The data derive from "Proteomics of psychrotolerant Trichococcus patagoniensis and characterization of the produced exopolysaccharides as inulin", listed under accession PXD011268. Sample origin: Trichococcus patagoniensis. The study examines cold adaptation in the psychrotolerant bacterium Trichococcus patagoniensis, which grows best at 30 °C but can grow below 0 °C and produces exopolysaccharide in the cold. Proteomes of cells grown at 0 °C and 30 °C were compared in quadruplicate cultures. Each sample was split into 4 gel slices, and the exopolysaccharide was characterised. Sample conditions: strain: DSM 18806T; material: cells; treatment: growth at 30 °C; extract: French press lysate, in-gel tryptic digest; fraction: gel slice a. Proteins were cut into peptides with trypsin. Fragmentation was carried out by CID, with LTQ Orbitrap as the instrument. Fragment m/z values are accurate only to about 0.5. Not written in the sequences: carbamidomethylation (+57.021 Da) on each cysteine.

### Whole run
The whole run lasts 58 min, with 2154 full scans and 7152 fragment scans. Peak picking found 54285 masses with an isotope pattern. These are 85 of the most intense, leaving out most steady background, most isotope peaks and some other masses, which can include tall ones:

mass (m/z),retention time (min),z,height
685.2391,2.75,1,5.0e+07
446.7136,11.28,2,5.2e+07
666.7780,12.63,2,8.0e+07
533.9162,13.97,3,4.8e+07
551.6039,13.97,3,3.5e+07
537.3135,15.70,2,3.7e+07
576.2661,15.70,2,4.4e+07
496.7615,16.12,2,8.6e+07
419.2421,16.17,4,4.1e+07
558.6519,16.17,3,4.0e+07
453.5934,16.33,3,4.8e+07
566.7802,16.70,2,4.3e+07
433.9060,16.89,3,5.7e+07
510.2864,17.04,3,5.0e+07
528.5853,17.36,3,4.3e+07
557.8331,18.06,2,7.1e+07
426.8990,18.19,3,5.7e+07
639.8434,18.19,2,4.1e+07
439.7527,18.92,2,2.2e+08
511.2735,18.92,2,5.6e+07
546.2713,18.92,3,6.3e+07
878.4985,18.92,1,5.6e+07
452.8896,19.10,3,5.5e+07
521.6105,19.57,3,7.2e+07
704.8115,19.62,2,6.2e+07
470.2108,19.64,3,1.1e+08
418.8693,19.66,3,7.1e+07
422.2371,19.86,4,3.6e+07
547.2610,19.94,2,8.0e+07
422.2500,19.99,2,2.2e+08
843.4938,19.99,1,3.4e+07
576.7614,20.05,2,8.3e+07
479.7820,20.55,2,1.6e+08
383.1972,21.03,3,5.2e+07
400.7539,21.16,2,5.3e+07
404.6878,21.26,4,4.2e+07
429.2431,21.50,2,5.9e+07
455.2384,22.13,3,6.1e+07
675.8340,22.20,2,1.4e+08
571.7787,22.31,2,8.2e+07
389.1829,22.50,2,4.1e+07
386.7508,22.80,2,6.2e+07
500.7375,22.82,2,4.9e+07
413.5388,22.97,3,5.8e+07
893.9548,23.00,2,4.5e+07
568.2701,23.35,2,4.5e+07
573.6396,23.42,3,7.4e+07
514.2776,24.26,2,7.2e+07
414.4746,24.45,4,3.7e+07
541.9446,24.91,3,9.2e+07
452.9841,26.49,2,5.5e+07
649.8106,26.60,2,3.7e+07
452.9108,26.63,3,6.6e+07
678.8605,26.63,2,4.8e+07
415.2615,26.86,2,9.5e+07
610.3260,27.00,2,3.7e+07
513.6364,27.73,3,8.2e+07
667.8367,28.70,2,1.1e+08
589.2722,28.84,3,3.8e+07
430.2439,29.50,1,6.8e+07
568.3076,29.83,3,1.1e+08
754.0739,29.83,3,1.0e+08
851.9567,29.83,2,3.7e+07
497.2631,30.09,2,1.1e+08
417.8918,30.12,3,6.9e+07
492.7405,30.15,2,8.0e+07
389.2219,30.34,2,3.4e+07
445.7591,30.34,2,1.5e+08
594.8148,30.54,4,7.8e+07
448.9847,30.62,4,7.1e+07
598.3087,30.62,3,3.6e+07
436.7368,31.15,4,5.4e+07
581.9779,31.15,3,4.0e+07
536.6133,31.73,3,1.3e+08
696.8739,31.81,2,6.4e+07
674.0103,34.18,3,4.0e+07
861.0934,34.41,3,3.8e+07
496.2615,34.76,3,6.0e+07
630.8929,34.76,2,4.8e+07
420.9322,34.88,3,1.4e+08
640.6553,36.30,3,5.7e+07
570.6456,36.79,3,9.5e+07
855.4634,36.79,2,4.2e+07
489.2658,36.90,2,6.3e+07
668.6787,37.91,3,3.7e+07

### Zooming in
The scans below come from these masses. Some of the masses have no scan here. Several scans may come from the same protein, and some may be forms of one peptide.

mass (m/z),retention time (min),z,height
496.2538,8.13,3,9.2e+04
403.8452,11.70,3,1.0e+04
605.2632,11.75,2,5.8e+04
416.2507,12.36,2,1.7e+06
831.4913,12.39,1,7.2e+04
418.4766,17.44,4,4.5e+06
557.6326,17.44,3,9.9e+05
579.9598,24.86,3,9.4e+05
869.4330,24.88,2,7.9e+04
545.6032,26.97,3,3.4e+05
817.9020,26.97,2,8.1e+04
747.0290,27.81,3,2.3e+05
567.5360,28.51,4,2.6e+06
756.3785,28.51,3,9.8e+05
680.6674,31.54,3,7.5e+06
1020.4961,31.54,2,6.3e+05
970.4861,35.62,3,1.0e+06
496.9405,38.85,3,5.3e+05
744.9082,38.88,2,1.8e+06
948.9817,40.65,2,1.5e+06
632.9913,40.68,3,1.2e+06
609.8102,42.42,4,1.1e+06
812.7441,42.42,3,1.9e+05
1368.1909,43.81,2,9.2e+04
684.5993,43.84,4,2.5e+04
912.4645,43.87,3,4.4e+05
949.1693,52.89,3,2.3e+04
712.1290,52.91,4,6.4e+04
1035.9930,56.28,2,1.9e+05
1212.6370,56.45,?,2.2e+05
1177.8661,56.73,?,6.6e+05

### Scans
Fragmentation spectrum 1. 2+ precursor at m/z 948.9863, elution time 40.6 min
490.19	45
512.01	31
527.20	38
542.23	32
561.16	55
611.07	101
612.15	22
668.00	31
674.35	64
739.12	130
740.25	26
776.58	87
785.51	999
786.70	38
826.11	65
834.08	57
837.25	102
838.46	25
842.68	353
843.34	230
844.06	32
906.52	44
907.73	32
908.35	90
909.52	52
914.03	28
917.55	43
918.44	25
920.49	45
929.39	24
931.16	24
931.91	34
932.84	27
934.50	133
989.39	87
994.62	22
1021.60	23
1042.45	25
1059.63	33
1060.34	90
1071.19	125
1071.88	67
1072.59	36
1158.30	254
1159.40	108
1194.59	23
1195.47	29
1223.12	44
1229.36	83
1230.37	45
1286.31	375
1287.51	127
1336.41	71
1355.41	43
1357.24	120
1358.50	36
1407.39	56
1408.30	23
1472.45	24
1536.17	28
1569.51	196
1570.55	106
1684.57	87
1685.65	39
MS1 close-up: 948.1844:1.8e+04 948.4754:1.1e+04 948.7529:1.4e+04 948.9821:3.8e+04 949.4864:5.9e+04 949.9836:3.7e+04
Marked peaks:
490.19  y4
561.16  y5 +A
674.35  y6 +L
837.25  y7 +Y
908.35  y8 +A
1071.19  y9 +Y
1158.30  y10 +S
1229.36  y11 +A
1286.31  y12 +G
1357.24  y13 +A
1472.45  y14 +D
1569.51  y15 +P
785.51  y15++
1684.57  y16 +D
842.68  y16++
611.07  b6
668.00  b7 +G
739.12  b8 +A
826.11  b9 +S
989.39  b10 +Y
1060.34  b11 +A
1336.41  b13 +YL
1407.39  b14 +A
512.01  a5
612.15  b6 13C
740.25  b8 13C
909.52  y8 13C
1159.40  y10 13C
1230.37  y11 13C
1287.51  y12 13C
1408.30  b14 13C
1570.55  y15 13C
1685.65  y16 13C
Call: LVDPDAGASYAYLAETIK
P(correct): 0.99
Could also be: none found

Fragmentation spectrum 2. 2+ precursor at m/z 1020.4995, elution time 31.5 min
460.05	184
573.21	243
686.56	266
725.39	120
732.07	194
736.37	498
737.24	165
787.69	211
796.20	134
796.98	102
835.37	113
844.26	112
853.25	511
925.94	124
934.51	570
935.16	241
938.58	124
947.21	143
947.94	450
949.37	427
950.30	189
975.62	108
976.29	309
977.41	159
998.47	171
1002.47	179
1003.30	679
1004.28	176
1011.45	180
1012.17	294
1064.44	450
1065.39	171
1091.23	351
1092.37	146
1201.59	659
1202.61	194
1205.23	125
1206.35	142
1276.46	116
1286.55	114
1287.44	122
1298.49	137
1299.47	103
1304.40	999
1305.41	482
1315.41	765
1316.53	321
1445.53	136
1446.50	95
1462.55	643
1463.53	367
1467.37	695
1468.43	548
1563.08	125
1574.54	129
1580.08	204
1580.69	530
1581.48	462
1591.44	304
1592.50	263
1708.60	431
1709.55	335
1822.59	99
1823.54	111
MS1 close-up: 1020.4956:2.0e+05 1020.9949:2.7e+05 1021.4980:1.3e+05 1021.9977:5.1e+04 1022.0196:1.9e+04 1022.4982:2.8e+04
Marked peaks:
460.05  y4
573.21  y5 +L
736.37  y6 +Y
835.37  y7 +V
949.37  y8 +N
1064.44  y9 +D
1201.59  y10 +H
1315.41  y11 +N
1462.55  y12 +F
732.07  y12++
1591.44  y13 +E
796.20  y13++
853.25  y14++ +I
934.51  y15++ +Y
725.39  b6
976.29  b8 +NH
1091.23  b9 +D
1205.23  b10 +N
1304.40  b11 +V
1467.37  b12 +Y
1580.69  b13 +L
1708.60  b14 +Q
1822.59  b15 +N
1298.49  y11-NH3
1445.53  y12-NH3
1574.54  y13-NH3
1286.55  b11-H2O
1287.44  b11-NH3
1276.46  a11
1011.45  p-H2O++
1012.17  p-NH3++
737.24  y6 13C
950.30  y8 13C
977.41  b8 13C
1065.39  y9 13C
1092.37  b9 13C
1202.61  y10 13C
1299.47  y11-NH3 13C
1305.41  b11 13C
1316.53  y11 13C
1446.50  y12-NH3 13C
1463.53  y12 13C
1468.43  b12 13C
1592.50  y13 13C
1709.55  b14 13C
1823.54  b15 13C
Call: TAYIEFNHDNVYLQNAK
P(correct): 0.99
Could also be: none found

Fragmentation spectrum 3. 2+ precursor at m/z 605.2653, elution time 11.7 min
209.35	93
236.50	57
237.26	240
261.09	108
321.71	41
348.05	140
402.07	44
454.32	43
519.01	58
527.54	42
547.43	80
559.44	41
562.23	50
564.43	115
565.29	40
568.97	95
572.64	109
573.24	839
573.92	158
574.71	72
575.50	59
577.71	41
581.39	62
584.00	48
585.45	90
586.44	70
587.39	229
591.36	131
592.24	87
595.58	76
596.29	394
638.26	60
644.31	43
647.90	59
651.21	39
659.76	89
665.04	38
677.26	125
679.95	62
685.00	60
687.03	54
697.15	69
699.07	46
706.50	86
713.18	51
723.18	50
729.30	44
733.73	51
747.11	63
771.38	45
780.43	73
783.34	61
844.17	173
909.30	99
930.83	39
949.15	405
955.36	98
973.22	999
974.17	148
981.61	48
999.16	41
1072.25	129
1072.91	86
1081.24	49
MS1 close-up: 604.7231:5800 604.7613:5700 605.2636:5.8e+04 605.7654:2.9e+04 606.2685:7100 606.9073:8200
Marked peaks:
261.09  y2 +NK
697.15  y6
844.17  y7 +F
973.22  y8 +E
1072.25  y9 +V
747.11  b6
949.15  b8 +SD
955.36  y8-H2O
348.05  b3-H2O
596.29  p-H2O++
974.17  y8 13C
Call: HVEFSM[+15.9949]SDNK
P(correct): 0.99
Could also be: none found

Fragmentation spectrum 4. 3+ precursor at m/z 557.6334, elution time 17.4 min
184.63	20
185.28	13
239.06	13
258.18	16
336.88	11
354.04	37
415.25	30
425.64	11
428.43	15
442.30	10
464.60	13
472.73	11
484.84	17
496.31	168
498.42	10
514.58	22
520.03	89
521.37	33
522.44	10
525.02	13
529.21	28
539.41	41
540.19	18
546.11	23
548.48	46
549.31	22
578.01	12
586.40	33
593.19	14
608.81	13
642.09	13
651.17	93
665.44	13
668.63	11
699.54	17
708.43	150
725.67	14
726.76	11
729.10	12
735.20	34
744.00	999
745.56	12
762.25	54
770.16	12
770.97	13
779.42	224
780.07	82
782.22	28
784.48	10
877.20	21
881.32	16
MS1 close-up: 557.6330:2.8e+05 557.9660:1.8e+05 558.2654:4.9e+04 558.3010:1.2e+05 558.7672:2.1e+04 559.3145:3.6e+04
Marked peaks:
415.25  y7++
529.21  y9++ +LD
651.17  y11++ +EN
708.43  y12++ +D
744.00  y13++ +A
496.31  y13+++
779.42  y14++ +A
520.03  y14+++
Call: LAADENLDGKEALRR
P(correct): 0.99
Could also be: none found

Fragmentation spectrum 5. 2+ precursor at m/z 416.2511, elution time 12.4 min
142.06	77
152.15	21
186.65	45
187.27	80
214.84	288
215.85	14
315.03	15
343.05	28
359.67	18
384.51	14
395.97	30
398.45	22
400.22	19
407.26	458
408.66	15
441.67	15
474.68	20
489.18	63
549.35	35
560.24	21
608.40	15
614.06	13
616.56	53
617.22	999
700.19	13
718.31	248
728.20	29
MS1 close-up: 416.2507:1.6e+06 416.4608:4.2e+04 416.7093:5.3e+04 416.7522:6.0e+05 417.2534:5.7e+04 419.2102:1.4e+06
Marked peaks:
489.18  y5
560.24  y6 +A
617.22  y7 +G
718.31  y8 +T
214.84  b2 +IT
343.05  b4 +GA
407.26  p-H2O++
Call: ITGAGTIAK
P(correct): 0.99
Could also be: none found

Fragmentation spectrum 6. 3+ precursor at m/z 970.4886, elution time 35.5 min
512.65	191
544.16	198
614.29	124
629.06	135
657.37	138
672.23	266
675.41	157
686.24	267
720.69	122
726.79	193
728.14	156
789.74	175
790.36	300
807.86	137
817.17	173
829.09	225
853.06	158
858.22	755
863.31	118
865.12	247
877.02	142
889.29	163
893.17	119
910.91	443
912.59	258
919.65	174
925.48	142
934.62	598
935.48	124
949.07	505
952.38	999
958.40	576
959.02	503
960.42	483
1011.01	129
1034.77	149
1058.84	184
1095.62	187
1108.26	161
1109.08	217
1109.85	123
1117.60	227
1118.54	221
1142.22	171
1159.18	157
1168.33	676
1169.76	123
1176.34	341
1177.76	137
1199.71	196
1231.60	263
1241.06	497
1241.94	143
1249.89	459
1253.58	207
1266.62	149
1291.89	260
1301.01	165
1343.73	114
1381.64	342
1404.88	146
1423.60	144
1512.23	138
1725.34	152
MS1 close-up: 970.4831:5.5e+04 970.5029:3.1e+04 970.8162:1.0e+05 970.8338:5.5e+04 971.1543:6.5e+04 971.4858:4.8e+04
Marked peaks:
675.41  y5
960.42  y8 +DGL
1176.34  y10 +SE
853.06  y16++
657.37  b6
910.91  b19++
1168.33  b24++
1249.89  b25++ +Y
1301.01  b26++ +T
1117.60  b11-NH3
1109.08  b23-H2O++
1241.06  b25-H2O++
Call: INEDGKPVPAIAAEAGTVSEDGLTYTYK
P(correct): 0.90
Could also be: none found

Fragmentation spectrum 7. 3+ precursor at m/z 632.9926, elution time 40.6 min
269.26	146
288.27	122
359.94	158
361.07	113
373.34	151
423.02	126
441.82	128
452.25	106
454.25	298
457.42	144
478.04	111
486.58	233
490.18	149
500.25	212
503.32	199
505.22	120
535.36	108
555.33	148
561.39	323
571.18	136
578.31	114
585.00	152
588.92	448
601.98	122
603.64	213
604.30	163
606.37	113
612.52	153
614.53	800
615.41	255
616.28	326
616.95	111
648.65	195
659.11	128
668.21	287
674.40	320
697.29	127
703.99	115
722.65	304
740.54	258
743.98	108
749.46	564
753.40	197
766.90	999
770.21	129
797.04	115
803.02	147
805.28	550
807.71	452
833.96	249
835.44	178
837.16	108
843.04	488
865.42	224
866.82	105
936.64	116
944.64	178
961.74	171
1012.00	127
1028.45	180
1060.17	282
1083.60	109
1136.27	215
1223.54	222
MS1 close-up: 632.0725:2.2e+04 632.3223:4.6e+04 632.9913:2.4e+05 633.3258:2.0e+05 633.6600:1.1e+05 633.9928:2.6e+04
Same neutral mass as scan 1, in a different charge state and at about the same time. Shared peaks include that scan's b7, y4, y5, y6 and y16++.
Marked peaks:
490.18  y4
561.39  y5 +A
674.40  y6 +L
843.04  y16++
668.21  b7
1223.54  b12
612.52  b12++
Call: LVDPDAGASYAYLAETIK
P(correct): 0.90
Could also be: none found

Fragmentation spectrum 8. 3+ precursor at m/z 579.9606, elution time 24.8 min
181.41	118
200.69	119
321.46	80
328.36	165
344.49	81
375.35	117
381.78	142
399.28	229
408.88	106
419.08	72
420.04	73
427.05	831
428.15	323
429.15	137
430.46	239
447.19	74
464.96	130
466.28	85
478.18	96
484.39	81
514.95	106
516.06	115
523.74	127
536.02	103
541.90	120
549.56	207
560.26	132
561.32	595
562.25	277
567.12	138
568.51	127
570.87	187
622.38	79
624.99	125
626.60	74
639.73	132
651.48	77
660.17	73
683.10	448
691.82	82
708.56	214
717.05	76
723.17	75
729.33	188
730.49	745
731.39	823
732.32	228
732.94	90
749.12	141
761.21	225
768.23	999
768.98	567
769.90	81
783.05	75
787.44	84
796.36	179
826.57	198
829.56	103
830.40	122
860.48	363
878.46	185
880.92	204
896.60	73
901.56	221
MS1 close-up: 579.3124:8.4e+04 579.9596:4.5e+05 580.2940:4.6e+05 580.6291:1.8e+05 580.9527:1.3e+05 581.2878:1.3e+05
Marked peaks:
419.08  y5
375.35  y9++
878.46  y10 +E
860.48  b7
523.74  b9++ +EG
624.99  b11++ +DS
660.17  b12++ +A
560.26  y7-NH3
514.95  b9-H2O++
651.48  b12-H2O++
761.21  b15++ or b6
796.36  b16++ or y16-H2O++
Call: KNELYLVEGDSAGGSAK
P(correct): 0.98
Could also be: none found

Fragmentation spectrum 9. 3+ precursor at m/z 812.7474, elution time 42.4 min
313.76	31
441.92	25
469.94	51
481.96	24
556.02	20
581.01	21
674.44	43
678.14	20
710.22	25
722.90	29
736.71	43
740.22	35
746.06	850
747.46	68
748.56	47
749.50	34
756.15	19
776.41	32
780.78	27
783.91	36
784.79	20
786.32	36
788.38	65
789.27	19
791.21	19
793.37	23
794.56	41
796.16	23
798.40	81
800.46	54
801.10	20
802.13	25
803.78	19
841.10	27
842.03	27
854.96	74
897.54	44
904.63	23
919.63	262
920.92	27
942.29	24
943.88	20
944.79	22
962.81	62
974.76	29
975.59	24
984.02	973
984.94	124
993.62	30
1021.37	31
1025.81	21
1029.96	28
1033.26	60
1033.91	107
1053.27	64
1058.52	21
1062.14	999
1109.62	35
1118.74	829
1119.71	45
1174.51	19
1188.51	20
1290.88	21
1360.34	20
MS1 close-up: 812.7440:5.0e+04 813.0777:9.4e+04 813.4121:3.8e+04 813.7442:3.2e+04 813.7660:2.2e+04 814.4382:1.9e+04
Marked peaks:
674.44  y12++
798.40  y14++ +TF
854.96  y15++ +I
919.63  y16++ +E
984.02  y17++ +E
1033.91  y18++ +V
1062.14  y19++ +G
1118.74  y20++ +L
746.06  y20+++
Call: AELGVEEITFSLVGDDDEKNKK
P(correct): 0.90
Could also be: none found

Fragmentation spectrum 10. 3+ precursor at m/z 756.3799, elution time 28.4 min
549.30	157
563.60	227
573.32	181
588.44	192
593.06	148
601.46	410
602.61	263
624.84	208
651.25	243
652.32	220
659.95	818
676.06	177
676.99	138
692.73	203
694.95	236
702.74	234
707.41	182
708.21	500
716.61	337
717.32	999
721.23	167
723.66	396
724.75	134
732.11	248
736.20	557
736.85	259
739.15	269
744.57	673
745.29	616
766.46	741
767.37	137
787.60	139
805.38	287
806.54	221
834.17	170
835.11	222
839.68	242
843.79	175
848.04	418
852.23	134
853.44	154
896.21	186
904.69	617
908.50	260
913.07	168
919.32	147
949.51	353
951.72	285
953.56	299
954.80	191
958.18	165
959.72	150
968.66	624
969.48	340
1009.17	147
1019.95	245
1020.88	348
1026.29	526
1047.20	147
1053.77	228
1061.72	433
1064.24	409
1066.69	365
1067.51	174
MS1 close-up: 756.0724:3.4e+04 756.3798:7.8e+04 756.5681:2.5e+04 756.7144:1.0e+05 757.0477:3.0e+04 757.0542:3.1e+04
Against scan 2, the neutral mass is about 227.13 Da heavier. Recurring here: that scan's y5, y6, y8 and y12++.
Marked peaks:
573.32  y5
736.20  y6 +Y
949.51  y8 +NV
601.46  y10++ +HD
732.11  y12++ +FN
1020.88  y17++
805.38  b7
1066.69  b9 +FN
659.95  b11++ +HD
717.32  b12++ +N
766.46  b13++ +V
848.04  b14++ +Y
904.69  b15++ +L
968.66  b16++ +Q
1067.51  b9 13C
Call: ARTAYIEFNHDNVYLQNAK
P(correct): 0.99
Could also be: none found

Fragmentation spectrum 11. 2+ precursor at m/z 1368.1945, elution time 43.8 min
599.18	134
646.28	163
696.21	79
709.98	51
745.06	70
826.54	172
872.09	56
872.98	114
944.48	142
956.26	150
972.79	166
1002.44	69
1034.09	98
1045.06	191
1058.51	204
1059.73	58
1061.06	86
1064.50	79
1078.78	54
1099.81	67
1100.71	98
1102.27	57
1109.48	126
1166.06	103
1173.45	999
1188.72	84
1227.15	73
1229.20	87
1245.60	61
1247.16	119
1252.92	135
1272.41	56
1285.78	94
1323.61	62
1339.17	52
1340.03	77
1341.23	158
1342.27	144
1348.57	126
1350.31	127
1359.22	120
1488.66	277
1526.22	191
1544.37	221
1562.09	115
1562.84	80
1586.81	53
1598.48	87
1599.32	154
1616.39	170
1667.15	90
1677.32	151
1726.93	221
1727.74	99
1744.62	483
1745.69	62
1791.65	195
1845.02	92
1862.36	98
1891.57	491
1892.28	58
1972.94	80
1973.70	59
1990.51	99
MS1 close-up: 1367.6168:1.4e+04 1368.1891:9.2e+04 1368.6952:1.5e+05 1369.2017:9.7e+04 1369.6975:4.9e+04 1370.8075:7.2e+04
Marked peaks:
646.28  y6
944.48  y9 +AQV
1058.51  y10 +N
1173.45  y11 +D
1272.41  y12 +V
1488.66  y14 +ES
1744.62  y16 +QQ
872.98  y16++
1891.57  y17 +F
1109.48  y20++ +VNL
1252.92  y23++ +STV
1562.84  b14
1791.65  b16 +DN
599.18  b6-H2O
1102.27  b10-NH3
1359.22  p-H2O++
1745.69  y16 13C
Call: ETSTVVNLFQQESVDNAQVTGELVK
P(correct): 0.99
Could also be: none found

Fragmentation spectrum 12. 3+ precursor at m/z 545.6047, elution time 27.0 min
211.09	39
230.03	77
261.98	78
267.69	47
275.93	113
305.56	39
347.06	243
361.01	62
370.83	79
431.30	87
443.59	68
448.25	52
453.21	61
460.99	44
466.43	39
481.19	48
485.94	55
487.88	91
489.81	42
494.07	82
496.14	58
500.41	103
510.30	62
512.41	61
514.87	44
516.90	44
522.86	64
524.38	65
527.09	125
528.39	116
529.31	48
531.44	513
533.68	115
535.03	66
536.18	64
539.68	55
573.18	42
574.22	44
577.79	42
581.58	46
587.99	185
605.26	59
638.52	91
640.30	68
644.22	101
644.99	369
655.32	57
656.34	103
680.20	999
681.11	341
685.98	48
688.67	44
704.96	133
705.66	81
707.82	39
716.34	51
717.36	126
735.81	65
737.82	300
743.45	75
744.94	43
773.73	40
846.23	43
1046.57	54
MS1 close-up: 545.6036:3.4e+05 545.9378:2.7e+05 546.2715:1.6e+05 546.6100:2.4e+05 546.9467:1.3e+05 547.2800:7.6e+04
Marked peaks:
704.96  y6
431.30  y7++ +R
487.88  y8++ +I
531.44  y9++ +S
644.99  y11++ +NI
737.82  y13++ +DA
347.06  b3 +CDA
574.22  b5 +NI
744.94  b13++
644.22  b6-NH3
275.93  b2 or y2
587.99  y10++ or b10++
680.20  b12++ or y12++
Call: CDANISIRPFGQEK
P(correct): 0.99
Could also be: none found

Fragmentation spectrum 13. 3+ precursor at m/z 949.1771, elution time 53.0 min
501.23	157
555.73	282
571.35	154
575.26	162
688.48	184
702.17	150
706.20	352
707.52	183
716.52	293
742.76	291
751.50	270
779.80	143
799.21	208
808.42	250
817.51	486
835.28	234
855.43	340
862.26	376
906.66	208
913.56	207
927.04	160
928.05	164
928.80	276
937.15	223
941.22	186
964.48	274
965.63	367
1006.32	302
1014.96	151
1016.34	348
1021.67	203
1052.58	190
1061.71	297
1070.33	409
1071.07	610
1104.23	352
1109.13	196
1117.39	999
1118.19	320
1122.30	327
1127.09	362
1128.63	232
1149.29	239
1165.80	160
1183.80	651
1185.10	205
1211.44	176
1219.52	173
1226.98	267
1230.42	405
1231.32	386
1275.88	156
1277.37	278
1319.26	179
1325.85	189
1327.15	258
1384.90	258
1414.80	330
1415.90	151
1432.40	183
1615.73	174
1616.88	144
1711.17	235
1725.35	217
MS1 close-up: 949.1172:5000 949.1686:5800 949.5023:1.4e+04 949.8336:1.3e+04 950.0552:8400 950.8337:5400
Marked peaks:
571.35  y5
702.17  y6 +M
1016.34  y9 +QAD
1117.39  y10 +T
1230.42  y11 +I
1414.80  y13 +AI
862.26  y16++ +PVL
941.22  y18++ +GT
1006.32  y19++ +E
1070.33  y20++ +E
1127.09  y21++ +I
1183.80  y22++ +L
1275.88  y24++ +IA
706.20  b7
835.28  b8 +E
964.48  b9 +E
1122.30  b11 +GT
1219.52  b12 +P
716.52  b14++ +VL
1615.73  b16 +AI
808.42  b16++
1014.96  b20++
742.76  b15-H2O++
906.66  b18-H2O++
1327.15  b26-H2O++
575.26  b6-H2O or y16+++
707.52  b14-H2O++ or y13++
799.21  y7-H2O or b16-H2O++
1231.32  y11 13C
1415.90  y13 13C
1616.88  b16 13C
Call: HGTIALIEEGTPVLAIITQADMASHTR
P(correct): 0.99
Could also be: none found

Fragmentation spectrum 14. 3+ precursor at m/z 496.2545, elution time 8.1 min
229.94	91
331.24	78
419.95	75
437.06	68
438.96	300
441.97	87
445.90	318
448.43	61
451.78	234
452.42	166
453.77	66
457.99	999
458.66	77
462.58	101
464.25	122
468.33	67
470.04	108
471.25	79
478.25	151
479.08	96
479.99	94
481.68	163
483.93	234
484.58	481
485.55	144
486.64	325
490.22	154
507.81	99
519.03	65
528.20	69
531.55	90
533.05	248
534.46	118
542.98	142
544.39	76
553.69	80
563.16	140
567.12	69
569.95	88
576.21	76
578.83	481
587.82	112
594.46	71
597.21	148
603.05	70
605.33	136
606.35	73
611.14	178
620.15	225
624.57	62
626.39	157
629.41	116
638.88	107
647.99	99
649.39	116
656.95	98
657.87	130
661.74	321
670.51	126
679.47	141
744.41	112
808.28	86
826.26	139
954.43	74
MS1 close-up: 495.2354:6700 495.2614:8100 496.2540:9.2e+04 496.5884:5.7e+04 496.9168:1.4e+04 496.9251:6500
Marked peaks:
445.90  y9++
578.83  y11++ +HE
629.41  y12++ +T
419.95  y12+++
657.87  y13++ +G
438.96  y13+++
457.99  y14+++ +G
229.94  b3 +DGG
468.33  b5 +TH
597.21  b6 +E
826.26  b9 +TGA
954.43  b10 +K
528.20  b11++ +T
661.74  b14-H2O++ or y6
490.22  p-H2O+++
Call: DGGTHETGAKTAITK
P(correct): 0.99
Could also be: none found

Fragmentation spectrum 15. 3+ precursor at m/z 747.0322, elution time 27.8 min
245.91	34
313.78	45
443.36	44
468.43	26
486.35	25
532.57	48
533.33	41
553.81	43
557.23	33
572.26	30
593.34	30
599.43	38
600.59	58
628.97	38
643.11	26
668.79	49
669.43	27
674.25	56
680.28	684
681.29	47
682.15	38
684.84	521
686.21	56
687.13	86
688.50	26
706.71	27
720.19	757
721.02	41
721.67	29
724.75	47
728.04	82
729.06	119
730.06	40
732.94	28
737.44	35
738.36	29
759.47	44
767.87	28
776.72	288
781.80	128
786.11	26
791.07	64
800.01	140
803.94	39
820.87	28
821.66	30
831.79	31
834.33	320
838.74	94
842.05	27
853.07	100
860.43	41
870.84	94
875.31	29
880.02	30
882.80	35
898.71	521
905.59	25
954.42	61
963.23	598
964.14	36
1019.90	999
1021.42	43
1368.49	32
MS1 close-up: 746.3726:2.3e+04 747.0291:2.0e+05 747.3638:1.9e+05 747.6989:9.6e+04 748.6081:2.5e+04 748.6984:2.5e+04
Marked peaks:
557.23  y10++
1368.49  y13 +PAS
684.84  y13++
720.19  y14++ +A
776.72  y15++ +I
834.33  y16++ +D
898.71  y17++ +E
963.23  y18++ +E
1019.90  y19++ +L
680.28  y19+++
443.36  b4
572.26  b5 +E
687.13  b6 +D
853.07  b17-H2O++
Call: SILEEDIAPASDSGEAHLQEK
P(correct): 0.90
Could also be: none found

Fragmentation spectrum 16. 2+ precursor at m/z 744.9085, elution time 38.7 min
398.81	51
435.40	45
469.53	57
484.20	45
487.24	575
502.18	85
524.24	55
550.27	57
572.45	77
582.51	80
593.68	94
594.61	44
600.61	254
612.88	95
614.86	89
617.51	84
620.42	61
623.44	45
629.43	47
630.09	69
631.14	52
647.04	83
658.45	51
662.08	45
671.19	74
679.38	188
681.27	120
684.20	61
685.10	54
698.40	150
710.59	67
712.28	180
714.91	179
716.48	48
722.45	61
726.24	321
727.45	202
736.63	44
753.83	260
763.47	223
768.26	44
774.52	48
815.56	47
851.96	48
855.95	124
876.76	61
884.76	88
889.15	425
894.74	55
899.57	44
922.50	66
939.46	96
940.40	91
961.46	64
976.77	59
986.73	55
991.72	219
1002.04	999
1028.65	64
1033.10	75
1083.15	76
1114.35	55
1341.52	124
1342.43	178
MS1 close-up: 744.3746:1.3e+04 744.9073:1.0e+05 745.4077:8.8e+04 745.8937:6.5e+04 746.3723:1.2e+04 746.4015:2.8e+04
Marked peaks:
487.24  y4
600.61  y5 +L
763.47  y6 +Y
991.72  y8 +DI
726.24  b7
889.15  b8 +Y
679.38  y12-H2O++
698.40  a7
Call: IAELADIYLPNTR
P(correct): 0.90
Could also be: none found

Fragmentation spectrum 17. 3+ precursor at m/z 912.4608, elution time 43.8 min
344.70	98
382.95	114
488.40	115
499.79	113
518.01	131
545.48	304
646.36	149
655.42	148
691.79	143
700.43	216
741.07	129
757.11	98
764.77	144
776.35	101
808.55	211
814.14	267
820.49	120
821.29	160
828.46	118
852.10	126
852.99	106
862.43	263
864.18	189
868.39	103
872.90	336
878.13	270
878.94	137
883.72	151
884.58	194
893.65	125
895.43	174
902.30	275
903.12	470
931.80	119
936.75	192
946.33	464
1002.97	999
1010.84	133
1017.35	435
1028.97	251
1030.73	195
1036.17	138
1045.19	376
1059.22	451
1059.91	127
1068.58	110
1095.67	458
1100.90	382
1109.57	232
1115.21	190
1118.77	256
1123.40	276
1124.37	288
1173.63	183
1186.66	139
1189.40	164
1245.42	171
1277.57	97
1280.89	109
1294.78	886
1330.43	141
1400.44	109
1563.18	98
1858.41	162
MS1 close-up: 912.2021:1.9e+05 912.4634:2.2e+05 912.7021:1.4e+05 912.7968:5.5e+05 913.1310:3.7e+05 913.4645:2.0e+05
Same neutral mass as scan 11, in a different charge state and at about the same time. The peaks in common include scan 11's y6, y11, y16++ and y20++.
Marked peaks:
488.40  y4
545.48  y5 +G
646.36  y6 +T
1173.63  y11
872.90  y16++
946.33  y17++ +F
1002.97  y18++ +L
1059.91  y19++ +N
1109.57  y20++ +V
931.80  b17++
1045.19  b19++ +QV
1095.67  b20++ +T
1124.37  b21++ +G
1189.40  b22++ +E
1294.78  y24-H2O++ or b24++
Call: ETSTVVNLFQQESVDNAQVTGELVK
P(correct): 0.90
Could also be: none found

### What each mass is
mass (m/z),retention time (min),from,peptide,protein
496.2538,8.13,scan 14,DGGTHETGAKTAITK,parE
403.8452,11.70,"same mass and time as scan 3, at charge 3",HVEFSM[+15.9949]SDNK,parE
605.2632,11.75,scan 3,HVEFSM[+15.9949]SDNK,parE
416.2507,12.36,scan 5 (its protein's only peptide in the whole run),ITGAGTIAK,gshAB (rests on one peptide)
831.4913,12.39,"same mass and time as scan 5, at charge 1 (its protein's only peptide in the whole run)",ITGAGTIAK,gshAB (rests on one peptide)
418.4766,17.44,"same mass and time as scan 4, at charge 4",LAADENLDGKEALRR,glmS
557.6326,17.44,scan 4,LAADENLDGKEALRR,glmS
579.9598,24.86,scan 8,KNELYLVEGDSAGGSAK,parE
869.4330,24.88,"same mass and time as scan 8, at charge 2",KNELYLVEGDSAGGSAK,parE
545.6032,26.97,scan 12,CDANISIRPFGQEK,gatB
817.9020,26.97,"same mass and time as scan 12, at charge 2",CDANISIRPFGQEK,gatB
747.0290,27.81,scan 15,SILEEDIAPASDSGEAHLQEK,parE
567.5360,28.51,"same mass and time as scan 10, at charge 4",ARTAYIEFNHDNVYLQNAK,Peptide/nickel transport system substrate-binding protein/oligopeptide transport system substrate-binding protein (A0A2T5IKX0)
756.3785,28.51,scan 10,ARTAYIEFNHDNVYLQNAK,Peptide/nickel transport system substrate-binding protein/oligopeptide transport system substrate-binding protein (A0A2T5IKX0)
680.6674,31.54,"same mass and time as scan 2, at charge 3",TAYIEFNHDNVYLQNAK,Peptide/nickel transport system substrate-binding protein/oligopeptide transport system substrate-binding protein (A0A2T5IKX0)
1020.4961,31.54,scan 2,TAYIEFNHDNVYLQNAK,Peptide/nickel transport system substrate-binding protein/oligopeptide transport system substrate-binding protein (A0A2T5IKX0)
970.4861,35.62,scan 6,INEDGKPVPAIAAEAGTVSEDGLTYTYK,Peptide/nickel transport system substrate-binding protein/oligopeptide transport system substrate-binding protein (A0A2T5IKX0)
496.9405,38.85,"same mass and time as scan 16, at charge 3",IAELADIYLPNTR,glmS
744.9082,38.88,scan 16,IAELADIYLPNTR,glmS
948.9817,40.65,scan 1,LVDPDAGASYAYLAETIK,Peptide/nickel transport system substrate-binding protein/oligopeptide transport system substrate-binding protein (A0A2T5IKX0)
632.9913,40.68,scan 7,LVDPDAGASYAYLAETIK,Peptide/nickel transport system substrate-binding protein/oligopeptide transport system substrate-binding protein (A0A2T5IKX0)
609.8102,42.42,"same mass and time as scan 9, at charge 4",AELGVEEITFSLVGDDDEKNKK,Peptide/nickel transport system substrate-binding protein/oligopeptide transport system substrate-binding protein (A0A2T5IKX0)
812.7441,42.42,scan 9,AELGVEEITFSLVGDDDEKNKK,Peptide/nickel transport system substrate-binding protein/oligopeptide transport system substrate-binding protein (A0A2T5IKX0)
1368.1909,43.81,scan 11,ETSTVVNLFQQESVDNAQVTGELVK,Peptide/nickel transport system substrate-binding protein/oligopeptide transport system substrate-binding protein (A0A2T5IKX0)
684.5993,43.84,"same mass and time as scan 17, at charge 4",ETSTVVNLFQQESVDNAQVTGELVK,Peptide/nickel transport system substrate-binding protein/oligopeptide transport system substrate-binding protein (A0A2T5IKX0)
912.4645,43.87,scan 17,ETSTVVNLFQQESVDNAQVTGELVK,Peptide/nickel transport system substrate-binding protein/oligopeptide transport system substrate-binding protein (A0A2T5IKX0)
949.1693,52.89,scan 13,HGTIALIEEGTPVLAIITQADMASHTR,glmS
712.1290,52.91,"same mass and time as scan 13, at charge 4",HGTIALIEEGTPVLAIITQADMASHTR,glmS
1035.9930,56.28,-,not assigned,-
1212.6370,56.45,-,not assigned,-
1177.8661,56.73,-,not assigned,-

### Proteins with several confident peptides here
- Scans 1, 2, 6, 7, 9, 10, 11 and 17: 6 peptides of Peptide/nickel transport system substrate-binding protein/oligopeptide transport system substrate-binding protein (C8U37_10839, A0A2T5IKX0). These scans cover residues 78-105, 130-147, 258-282, 296-314 and 382-403 of its 549 residues.
- Scans 3, 8, 14 and 15: 4 peptides of DNA topoisomerase 4 subunit B (parE, A0A2T5IKV5). These scans cover residues 279-293, 423-439 and 633-663 of its 689 residues.
- Scans 4, 13 and 16: 3 peptides of Glutamine--fructose-6-phosphate aminotransferase [isomerizing] (glmS, A0A2T5INW7). These scans cover residues 135-149, 451-463 and 502-528 of its 602 residues.